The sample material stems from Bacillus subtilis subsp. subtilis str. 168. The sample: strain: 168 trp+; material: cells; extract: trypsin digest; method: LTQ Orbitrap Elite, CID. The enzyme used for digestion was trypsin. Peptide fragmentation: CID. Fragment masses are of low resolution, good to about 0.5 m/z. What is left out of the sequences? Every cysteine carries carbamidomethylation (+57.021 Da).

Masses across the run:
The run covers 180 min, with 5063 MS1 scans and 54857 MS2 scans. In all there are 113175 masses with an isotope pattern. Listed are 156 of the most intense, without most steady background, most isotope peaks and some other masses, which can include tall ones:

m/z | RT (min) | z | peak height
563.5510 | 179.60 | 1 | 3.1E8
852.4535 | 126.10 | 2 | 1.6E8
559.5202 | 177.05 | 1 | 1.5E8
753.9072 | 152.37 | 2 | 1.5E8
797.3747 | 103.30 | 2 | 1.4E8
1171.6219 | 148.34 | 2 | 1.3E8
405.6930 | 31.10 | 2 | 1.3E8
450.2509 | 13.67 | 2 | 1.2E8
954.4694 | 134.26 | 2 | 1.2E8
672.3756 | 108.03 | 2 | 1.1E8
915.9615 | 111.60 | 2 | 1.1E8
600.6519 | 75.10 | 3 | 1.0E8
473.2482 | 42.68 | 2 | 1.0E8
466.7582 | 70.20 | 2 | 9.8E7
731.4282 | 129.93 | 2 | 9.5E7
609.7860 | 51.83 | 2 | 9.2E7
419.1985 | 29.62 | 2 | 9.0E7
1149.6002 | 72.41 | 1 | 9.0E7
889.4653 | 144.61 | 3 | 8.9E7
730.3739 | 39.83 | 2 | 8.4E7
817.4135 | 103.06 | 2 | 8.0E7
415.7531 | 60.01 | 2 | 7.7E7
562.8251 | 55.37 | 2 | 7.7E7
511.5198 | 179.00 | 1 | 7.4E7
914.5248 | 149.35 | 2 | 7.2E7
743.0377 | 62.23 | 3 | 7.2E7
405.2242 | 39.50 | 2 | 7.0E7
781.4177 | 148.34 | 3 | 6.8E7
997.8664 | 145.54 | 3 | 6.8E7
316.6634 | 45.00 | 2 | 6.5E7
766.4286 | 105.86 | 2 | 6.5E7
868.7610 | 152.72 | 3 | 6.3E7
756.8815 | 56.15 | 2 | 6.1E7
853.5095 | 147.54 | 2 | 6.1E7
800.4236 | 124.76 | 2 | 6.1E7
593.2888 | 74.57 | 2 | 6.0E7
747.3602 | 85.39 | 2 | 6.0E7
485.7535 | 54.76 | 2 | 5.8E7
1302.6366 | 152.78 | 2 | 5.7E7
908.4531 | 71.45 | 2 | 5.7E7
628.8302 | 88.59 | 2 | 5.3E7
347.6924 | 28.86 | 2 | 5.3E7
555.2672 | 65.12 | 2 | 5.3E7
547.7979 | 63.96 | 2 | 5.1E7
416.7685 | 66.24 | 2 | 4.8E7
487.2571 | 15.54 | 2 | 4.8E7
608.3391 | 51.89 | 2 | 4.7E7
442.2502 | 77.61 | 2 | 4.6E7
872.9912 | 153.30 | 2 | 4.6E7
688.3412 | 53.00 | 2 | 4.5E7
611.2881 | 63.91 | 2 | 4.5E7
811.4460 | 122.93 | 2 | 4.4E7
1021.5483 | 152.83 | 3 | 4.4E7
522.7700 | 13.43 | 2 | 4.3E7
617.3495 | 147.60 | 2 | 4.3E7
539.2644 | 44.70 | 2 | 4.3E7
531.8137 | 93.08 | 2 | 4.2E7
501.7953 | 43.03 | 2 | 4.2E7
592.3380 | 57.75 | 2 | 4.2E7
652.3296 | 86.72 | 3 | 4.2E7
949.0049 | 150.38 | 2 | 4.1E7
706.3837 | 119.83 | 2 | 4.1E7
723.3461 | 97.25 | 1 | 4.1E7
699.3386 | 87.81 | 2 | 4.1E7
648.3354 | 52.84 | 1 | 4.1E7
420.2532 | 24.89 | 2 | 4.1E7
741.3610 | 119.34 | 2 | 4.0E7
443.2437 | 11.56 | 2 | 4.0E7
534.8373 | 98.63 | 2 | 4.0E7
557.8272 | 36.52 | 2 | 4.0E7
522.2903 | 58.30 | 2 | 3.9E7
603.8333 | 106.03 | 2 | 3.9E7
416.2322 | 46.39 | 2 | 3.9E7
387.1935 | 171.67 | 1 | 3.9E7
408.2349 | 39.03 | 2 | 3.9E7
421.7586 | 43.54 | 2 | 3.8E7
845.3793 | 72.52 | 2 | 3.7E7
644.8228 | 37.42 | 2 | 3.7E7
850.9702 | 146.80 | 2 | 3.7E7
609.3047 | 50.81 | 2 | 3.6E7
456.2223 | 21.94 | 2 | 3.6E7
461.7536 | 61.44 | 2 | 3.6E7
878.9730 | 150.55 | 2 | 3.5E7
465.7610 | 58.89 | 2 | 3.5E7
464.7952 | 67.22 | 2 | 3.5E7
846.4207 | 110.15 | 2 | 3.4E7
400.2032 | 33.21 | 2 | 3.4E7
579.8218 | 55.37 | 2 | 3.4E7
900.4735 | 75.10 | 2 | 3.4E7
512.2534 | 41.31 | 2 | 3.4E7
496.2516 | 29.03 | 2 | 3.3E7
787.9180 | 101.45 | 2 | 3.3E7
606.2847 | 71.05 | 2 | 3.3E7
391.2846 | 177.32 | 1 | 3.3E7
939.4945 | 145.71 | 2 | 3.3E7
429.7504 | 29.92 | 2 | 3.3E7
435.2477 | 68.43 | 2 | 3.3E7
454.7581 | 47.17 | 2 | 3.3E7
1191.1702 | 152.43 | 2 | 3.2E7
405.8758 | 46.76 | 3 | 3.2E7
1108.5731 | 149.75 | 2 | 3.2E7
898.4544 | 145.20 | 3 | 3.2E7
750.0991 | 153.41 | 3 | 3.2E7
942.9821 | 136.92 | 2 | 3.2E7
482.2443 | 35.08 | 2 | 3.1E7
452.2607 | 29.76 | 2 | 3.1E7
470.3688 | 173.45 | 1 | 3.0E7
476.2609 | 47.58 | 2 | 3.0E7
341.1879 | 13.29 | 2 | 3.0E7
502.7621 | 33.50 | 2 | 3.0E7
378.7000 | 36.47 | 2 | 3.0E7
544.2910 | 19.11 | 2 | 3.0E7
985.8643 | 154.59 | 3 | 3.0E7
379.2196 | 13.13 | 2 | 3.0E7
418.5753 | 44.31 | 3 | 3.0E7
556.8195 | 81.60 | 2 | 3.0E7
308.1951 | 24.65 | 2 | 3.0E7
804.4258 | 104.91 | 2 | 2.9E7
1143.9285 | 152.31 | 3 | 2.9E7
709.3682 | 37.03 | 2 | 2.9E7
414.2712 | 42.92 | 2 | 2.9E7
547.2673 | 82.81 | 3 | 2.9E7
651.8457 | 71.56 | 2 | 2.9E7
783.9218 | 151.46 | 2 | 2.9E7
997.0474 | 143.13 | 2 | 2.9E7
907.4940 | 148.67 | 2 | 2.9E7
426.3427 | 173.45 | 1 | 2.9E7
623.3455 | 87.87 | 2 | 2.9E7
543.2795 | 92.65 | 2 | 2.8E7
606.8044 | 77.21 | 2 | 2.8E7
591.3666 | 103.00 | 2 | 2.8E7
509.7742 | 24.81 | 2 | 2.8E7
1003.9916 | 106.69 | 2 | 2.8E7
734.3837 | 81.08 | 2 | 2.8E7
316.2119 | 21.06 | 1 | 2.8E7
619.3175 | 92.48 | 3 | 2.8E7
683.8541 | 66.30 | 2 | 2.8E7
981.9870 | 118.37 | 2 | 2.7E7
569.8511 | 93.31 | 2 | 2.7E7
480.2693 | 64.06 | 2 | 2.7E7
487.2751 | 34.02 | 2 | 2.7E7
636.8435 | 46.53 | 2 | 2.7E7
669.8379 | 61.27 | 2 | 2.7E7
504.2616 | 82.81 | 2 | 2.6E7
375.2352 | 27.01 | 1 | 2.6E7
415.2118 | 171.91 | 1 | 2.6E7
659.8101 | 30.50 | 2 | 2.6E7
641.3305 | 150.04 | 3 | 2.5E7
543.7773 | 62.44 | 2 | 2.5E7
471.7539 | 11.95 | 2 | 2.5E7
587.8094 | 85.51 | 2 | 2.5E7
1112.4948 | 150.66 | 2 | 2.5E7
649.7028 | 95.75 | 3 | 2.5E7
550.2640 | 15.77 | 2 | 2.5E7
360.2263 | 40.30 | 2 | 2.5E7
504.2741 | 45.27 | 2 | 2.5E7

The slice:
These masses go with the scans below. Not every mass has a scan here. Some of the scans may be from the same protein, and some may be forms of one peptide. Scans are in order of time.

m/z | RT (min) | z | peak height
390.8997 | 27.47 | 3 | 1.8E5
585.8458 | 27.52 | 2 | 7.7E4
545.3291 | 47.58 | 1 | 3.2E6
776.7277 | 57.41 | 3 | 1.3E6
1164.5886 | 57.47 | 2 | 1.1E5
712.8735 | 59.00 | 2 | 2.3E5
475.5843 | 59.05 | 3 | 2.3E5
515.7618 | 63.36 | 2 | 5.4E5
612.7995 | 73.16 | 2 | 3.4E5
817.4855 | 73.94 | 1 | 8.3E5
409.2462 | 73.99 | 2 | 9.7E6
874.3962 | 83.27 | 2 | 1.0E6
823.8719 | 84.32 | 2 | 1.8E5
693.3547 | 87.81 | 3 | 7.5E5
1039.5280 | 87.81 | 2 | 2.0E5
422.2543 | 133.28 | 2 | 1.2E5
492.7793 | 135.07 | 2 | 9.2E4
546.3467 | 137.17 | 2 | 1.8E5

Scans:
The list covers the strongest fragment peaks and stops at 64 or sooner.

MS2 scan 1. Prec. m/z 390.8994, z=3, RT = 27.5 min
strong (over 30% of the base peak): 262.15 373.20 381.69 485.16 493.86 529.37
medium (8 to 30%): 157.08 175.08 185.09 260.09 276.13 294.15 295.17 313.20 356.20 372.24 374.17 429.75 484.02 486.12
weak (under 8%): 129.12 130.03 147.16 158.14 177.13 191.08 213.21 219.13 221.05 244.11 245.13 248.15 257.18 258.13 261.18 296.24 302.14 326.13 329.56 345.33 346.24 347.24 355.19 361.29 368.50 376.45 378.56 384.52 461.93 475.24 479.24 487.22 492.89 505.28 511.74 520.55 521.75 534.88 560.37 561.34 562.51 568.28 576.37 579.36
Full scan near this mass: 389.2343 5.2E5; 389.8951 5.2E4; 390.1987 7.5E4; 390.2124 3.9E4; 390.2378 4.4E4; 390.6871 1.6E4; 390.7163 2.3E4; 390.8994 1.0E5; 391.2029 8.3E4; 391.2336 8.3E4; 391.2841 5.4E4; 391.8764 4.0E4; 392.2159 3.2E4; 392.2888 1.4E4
Assignment: IAQLQDNIKK (99%)
Ions assigned: y(1) 147.16, a(2) or b(3)++ 157.08, b(2) 185.09, b(3)-H2O 295.17, b(3) 313.20, y(6)++ 373.20, y(7)++ 429.75, y(8)++ 493.86, y(9)++ 529.37

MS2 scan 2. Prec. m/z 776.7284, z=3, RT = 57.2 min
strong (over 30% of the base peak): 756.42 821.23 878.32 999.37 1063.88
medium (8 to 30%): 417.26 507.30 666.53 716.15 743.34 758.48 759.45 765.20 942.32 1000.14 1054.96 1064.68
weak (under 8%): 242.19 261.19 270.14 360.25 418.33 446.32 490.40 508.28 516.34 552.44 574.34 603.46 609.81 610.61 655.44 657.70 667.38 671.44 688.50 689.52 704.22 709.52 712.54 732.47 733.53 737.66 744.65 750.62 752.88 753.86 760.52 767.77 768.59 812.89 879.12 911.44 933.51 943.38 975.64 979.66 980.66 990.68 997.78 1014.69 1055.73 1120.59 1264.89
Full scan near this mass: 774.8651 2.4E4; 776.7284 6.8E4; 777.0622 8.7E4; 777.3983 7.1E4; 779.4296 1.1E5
Assignment: TTENQNPLVLDKNEEISQQK (99%)
Ions assigned: b(4) 446.32, y(4) 490.40, b(5) 574.34, y(5) 603.46, y(10)++ 609.81, y(11)++ or y(17)+++ 666.53, y(12)++ 716.15, y(6) 732.47, y(19)+++ 743.34, y(14)++ 821.23, y(15)++ 878.32, y(16)++ 942.32, y(8) 975.64, y(17)++ 999.37, y(18)-H2O++ or y(18)-NH3++ 1054.96, y(18)++ 1063.88

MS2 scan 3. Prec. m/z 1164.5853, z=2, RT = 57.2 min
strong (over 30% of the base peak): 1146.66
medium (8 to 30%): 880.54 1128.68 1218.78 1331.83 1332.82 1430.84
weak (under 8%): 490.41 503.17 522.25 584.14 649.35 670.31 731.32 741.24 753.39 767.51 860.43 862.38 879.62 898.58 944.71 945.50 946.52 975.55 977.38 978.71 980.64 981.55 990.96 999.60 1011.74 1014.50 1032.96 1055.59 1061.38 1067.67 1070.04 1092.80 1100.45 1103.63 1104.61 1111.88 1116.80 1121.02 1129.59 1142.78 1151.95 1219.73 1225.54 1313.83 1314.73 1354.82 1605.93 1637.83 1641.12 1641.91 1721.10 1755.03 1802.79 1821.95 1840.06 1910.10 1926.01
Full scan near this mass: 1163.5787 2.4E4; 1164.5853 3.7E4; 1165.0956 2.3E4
Assignment: TTENQNPLVLDKNEEISQQK (90%)
Ions assigned: y(4) 490.41, b(6)-H2O 670.31, b(7)-H2O 767.51, b(8)-H2O 880.54, b(8) 898.58, y(8) 975.55, b(9)-NH3 980.64, b(10)-H2O 1092.80, y(9) 1103.63, y(9) 13C 1104.61, y(10) 1218.78, y(10) 13C 1219.73, y(11)-H2O 1313.83, y(11)-NH3 1314.73, y(11) 1331.83, y(11) 13C 1332.82, y(12) 1430.84, y(14) 1641.12, y(15) 1755.03, b(16)-NH3 1821.95, b(17) 1926.01

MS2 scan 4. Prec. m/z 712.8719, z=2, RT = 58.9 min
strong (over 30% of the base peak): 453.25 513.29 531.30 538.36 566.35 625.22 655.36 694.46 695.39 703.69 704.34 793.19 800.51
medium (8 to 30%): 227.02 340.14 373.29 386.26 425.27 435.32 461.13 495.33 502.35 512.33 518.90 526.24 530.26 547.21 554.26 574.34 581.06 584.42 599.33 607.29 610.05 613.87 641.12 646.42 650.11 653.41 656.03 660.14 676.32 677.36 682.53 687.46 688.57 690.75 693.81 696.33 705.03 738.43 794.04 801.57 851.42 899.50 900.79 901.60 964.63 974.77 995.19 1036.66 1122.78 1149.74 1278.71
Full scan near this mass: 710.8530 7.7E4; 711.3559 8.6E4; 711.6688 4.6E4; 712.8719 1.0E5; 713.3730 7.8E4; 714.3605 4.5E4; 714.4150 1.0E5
Assignment: DTGDHVIIINAEK (99%)
Ions assigned: y(4) 461.13, y(9)++ 518.90, b(5) 526.24, y(5) 574.34, b(6)-H2O 607.29, b(6) 625.22, y(12)++ 655.36, y(6) 687.46, y(6) 13C 688.57, precursor-H2O++ 703.69, b(7) 738.43, y(7) 800.51, y(7) 13C 801.57, b(8) 851.42, y(8) 899.50, b(9) 964.63, y(9) 1036.66, b(11) 1149.74, b(12) 1278.71

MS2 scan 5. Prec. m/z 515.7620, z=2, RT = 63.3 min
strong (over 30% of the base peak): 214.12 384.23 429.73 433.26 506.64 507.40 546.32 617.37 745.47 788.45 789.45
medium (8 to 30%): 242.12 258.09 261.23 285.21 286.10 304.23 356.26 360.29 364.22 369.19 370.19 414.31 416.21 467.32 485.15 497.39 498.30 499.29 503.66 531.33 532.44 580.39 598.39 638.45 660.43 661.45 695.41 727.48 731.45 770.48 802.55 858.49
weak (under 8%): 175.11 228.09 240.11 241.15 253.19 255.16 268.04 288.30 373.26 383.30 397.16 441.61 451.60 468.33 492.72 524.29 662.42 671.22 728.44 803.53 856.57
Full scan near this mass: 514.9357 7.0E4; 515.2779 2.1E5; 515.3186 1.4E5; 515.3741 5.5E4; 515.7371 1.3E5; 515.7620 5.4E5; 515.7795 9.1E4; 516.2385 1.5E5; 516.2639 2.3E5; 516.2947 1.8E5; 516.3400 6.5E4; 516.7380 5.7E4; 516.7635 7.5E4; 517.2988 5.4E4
Assignment: N(+0.98)GIQALEER (98%)
Ions assigned: y(1) 175.11, b(3)-H2O 268.04, b(3) 286.10, y(2) 304.23, y(6)++ 373.26, b(4)-NH3 397.16, b(4) 414.31, y(3)-NH3 416.21, y(7)++ 429.73, y(3) 433.26, b(5)-H2O 467.32, b(5) 485.15, precursor-H2O++ 506.64, y(4) 546.32, b(6)-H2O 580.39, b(6) 598.39, y(5) 617.37, b(7) or y(6)-H2O 727.48, y(6) 745.47, b(8) 856.57, y(7) 858.49

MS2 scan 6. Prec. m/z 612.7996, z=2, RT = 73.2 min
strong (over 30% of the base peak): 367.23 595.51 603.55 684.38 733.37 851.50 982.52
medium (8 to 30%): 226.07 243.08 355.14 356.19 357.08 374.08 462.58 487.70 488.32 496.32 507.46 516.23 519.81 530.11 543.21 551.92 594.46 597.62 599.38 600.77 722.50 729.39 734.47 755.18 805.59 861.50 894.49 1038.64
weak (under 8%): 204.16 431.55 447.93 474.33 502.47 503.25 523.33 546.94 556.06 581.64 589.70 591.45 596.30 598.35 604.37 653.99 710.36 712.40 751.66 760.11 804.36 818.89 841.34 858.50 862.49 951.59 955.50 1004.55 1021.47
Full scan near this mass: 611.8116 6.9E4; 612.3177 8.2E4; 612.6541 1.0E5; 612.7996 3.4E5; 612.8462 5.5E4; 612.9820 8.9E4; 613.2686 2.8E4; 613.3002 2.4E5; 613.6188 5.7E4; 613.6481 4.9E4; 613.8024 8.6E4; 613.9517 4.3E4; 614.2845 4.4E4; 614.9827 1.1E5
Assignment: NQMELLEYGK (99%)
Ions assigned: y(2) 204.16, b(2)-NH3 226.07, b(2) 243.08, b(3)-NH3 357.08, y(3) 367.23, b(3) 374.08, y(4) 496.32, b(4) 503.25, y(5)-H2O 591.45, b(5)-H2O 598.35, precursor-H2O++ 603.55, b(6)-NH3 712.40, y(6) 722.50, b(6) 729.39, b(7)-NH3 841.34, y(7) 851.50, b(7) 858.50, y(8) 982.52, b(8)-NH3 1004.55, b(8) 1021.47

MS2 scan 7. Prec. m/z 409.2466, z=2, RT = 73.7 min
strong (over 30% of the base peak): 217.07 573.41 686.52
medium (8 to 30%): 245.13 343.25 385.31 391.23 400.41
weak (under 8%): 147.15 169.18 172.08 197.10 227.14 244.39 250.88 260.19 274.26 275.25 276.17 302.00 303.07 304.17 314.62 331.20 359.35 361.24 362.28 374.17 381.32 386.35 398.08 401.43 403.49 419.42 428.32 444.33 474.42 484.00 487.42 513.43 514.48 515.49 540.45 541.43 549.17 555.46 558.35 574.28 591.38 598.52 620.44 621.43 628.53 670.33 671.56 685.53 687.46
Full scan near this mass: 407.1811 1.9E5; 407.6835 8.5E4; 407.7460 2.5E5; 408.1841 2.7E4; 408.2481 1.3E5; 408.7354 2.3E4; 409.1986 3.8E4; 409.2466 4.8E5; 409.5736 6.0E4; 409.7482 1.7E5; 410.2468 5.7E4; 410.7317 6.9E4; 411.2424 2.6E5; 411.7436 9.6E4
Assignment: MLELAIK (99%)
Ions assigned: a(2) 217.07, b(2) 245.13, y(2) 260.19, y(3) 331.20, b(3) 374.17, precursor-H2O++ 400.41, y(4) 444.33, b(5) 558.35, y(5) 573.41, y(5) 13C 574.28, b(6) 671.56, y(6) 686.52, y(6) 13C 687.46

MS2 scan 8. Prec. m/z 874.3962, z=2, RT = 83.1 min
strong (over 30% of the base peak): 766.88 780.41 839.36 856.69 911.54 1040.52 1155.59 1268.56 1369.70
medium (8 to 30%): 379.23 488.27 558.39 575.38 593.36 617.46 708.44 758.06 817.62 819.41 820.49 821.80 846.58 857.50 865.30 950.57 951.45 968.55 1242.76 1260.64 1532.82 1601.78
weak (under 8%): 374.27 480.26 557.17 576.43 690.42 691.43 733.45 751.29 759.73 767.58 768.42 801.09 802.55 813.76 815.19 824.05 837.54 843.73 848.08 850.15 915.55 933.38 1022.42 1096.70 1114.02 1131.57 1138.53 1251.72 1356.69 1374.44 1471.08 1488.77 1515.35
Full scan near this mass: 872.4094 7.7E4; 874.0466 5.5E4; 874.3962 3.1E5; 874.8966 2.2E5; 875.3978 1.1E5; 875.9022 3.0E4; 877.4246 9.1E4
Assignment: TNYTLDEMYENNIK (99%)
Ions assigned: y(3) 374.27, b(3) 379.23, b(4) 480.26, y(4) 488.27, b(5)-H2O 575.38, b(5) 593.36, y(5) 617.46, b(6)-H2O 690.42, b(6) 708.44, y(12)-H2O++ 758.06, y(12)++ 766.88, y(6) 780.41, b(7)-H2O 819.41, y(13)++ 824.05, b(7) 837.54, precursor-H2O++ 865.30, y(7) 911.54, b(8)-H2O 950.57, b(8) 968.55, y(8) 1040.52, b(9) 1131.57, y(9)-NH3 1138.53, y(9) 1155.59, y(10)-NH3 1251.72, b(10) 1260.64, y(10) 1268.56, b(11)-H2O 1356.69, y(11) 1369.70, b(12) 1488.77, y(12) 1532.82, b(13) 1601.78

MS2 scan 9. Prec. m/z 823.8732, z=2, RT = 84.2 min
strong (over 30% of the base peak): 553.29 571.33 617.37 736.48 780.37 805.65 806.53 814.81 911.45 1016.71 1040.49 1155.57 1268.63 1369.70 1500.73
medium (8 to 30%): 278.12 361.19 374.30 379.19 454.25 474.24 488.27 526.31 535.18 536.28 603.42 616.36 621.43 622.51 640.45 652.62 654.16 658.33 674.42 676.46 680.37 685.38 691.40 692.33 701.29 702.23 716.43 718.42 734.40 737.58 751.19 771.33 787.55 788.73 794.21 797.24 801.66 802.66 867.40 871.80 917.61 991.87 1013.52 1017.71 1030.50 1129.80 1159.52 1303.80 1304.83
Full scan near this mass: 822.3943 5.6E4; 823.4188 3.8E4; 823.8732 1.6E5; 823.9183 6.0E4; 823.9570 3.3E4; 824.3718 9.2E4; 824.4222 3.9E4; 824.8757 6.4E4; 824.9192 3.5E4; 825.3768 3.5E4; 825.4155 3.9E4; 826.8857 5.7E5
Compared with scan 8, the neutral mass is about 101.05 Da lighter. Recurring here: that scan's y(4), y(5), y(6), y(7), y(8), y(9), y(10) and y(11). Shifted by that mass: scan 8's b(3) to 278.12 (b(2) here), b(4) to 379.19 (b(3) here), b(7) to 736.48 (b(6) here), b(8) to 867.40 (b(7) here), b(9) to 1030.50 (b(8) here).
Assignment: NYTLDEMYENNIK (99%)
Ions assigned: b(2) 278.12, b(3)-H2O 361.19, y(3) 374.30, b(3) 379.19, b(4)-H2O 474.24, y(4) 488.27, y(5) 617.37, y(11)++ 685.38, b(6)-H2O 718.42, b(6) 736.48, b(6) 13C 737.58, y(6) 780.37, precursor-H2O++ 814.81, b(7) 867.40, y(7) 911.45, b(8)-NH3 1013.52, b(8) 1030.50, y(8) 1040.49, y(9) 1155.57, b(9) 1159.52, y(10) 1268.63, y(11) 1369.70, b(12) 1500.73

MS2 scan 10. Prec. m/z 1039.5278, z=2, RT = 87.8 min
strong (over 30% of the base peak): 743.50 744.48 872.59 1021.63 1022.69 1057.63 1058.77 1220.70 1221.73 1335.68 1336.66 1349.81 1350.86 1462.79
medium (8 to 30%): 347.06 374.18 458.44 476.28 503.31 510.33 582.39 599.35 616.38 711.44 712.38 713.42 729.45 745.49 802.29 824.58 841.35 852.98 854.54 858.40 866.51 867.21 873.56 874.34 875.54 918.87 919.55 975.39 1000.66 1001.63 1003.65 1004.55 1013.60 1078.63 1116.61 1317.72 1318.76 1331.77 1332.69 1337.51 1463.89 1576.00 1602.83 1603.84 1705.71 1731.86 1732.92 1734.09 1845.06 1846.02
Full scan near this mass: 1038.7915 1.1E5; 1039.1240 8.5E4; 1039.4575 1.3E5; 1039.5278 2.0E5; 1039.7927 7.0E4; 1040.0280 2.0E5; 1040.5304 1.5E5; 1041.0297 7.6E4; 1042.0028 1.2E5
Relative to scan 6, the neutral mass is about 853.46 Da heavier. Shared peaks include scan 6's b(3), b(4), b(6), b(7) and b(8). Shifted by that mass: scan 6's y(2) to 1057.63 (y(10) here), y(3) to 1220.70 (y(11) here), y(4) to 1349.81 (y(12) here), y(6) to 1576.00 (y(14) here).
Assignment: NQMELLEYGKEPAVEISK (99%)
Ions assigned: b(3) 374.18, y(4) 476.28, b(4) 503.31, b(5)-NH3 599.35, b(5) 616.38, b(6)-H2O 711.44, b(6)-NH3 712.38, b(6) 729.45, y(7) 743.50, y(7) 13C 744.48, b(7)-NH3 841.35, y(15)++ 852.98, y(8)-H2O 854.54, b(7) 858.40, b(15)++ 866.51, y(8) 872.59, y(8) 13C 873.56, y(9) 1000.66, y(9) 13C 1001.63, b(8)-H2O 1003.65, b(8) 1021.63, y(10) 1057.63, y(10) 13C 1058.77, b(9) 1078.63, y(11) 1220.70, y(11) 13C 1221.73, b(11)-H2O 1317.72, b(11)-H2O 13C 1318.76, y(12)-H2O 1331.77, y(12)-NH3 1332.69, b(11) 1335.68, b(11) 13C 1336.66, y(12) 1349.81, y(12) 13C 1350.86, y(13) 1462.79, y(13) 13C 1463.89, y(14) 1576.00, b(14) 1602.83, b(15) 1731.86, b(15) 13C 1732.92, b(16) 1845.06, b(16) 13C 1846.02

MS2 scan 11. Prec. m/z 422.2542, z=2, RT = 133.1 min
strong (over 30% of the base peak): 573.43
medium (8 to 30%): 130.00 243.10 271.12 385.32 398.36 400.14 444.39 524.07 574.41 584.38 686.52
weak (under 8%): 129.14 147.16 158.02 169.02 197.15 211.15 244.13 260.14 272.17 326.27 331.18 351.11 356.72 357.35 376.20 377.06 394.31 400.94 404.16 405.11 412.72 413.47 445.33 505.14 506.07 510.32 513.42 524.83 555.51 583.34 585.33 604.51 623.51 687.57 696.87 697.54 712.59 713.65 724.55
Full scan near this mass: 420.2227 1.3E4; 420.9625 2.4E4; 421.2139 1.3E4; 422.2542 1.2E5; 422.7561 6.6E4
Against scan 7, the neutral mass is about 26.02 Da heavier. Recurring here: that scan's y(2), y(3), y(4), y(5) and y(6). Shifted by that mass: that scan's b(2) to 271.12, b(3) to 400.14, b(5) to 584.38.
Assignment: (+26.02)-MLELAIK (85%)
Ions assigned: a(1) or y(1)-NH3 130.00, y(1) 147.16, b(1) 158.02, a(2) 243.10, y(2) 260.14, b(2) 271.12, y(3) 331.18, b(3) 400.14, precursor-H2O++ 413.47, y(4) 444.39, y(4) 13C 445.33, b(4) 513.42, y(5)-H2O 555.51, y(5) 573.43, y(5) 13C 574.41, b(5) 584.38, b(5) 13C 585.33, y(6) 686.52, y(6) 13C 687.57

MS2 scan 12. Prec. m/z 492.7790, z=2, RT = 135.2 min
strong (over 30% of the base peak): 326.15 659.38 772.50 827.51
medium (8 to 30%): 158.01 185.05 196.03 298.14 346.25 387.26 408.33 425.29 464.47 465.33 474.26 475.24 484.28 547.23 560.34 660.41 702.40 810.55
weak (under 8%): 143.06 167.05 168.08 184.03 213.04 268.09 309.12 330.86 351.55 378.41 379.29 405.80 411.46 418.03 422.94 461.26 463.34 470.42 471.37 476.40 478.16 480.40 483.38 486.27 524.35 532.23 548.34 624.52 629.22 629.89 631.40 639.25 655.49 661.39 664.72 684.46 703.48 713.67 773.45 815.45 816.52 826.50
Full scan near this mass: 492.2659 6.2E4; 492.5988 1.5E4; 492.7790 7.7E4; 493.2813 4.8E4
Assignment: (+26.02)-WLVVDAAGK (75%)
Ions assigned: a(1) 185.05, b(1) 213.04, a(2) 298.14, b(2) 326.15, y(4) 346.25, b(3) 425.29, y(5) 461.26, b(4) 524.35, y(6) 560.34, y(7) 659.38, y(7) 13C 660.41, y(8) 772.50, y(8) 13C 773.45

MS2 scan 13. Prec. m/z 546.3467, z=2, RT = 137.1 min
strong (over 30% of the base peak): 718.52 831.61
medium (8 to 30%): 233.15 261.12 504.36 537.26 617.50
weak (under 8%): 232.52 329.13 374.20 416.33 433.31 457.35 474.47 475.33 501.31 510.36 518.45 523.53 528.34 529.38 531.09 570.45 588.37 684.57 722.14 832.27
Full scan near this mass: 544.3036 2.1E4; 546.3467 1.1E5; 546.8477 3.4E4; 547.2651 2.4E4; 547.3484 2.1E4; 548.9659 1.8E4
Assignment: FIITIPIFK (99%)
Ions assigned: a(2) 233.15, b(2) 261.12, b(3) 374.20, y(7)++ 416.33, b(4)-H2O 457.35, b(4) 475.33, y(4) 504.36, precursor-H2O++ 537.26, b(5)-H2O 570.45, b(5) 588.37, y(5) 617.50, y(6) 718.52, y(7) 831.61

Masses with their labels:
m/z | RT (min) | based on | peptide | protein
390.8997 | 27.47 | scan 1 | IAQLQDNIKK | yceH
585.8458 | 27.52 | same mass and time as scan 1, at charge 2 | IAQLQDNIKK | yceH
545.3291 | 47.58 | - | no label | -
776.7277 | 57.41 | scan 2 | TTENQNPLVLDKNEEISQQK | yceH
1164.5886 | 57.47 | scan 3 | TTENQNPLVLDKNEEISQQK | yceH
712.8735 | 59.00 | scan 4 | DTGDHVIIINAEK | rplM
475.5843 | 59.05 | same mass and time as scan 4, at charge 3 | DTGDHVIIINAEK | rplM
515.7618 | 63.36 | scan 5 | N(+0.98)GIQALEER | yceH
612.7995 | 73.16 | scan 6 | NQMELLEYGK | yceH
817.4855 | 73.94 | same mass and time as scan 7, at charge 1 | MLELAIK | rplM
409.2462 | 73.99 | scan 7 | MLELAIK | rplM
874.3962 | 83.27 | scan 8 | TNYTLDEMYENNIK | yceH
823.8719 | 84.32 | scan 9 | NYTLDEMYENNIK | yceH
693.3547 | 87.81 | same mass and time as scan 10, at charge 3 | NQMELLEYGKEPAVEISK | yceH
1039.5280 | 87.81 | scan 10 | NQMELLEYGKEPAVEISK | yceH
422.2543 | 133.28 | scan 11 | (+26.02)-MLELAIK | rplM
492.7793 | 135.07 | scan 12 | (+26.02)-WLVVDAAGK (uncertain) | rplM, if the peptide is right
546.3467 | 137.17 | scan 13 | FIITIPIFK | yceH

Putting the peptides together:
- Scans 1, 2, 3, 5, 6, 8, 9, 10 and 13: 8 peptides of Uncharacterized protein YceH (yceH, O34833). These scans cover residues 2-21, 46-63, 148-161, 207-215, 251-259 and 349-358 of its 363 residues.
- Scans 4, 7 and 11: 2 peptides of Large ribosomal subunit protein uL13 (rplM, P70974). These scans cover residues 50-62 and 101-107 of its 145 residues. Scan 12 may belong here too.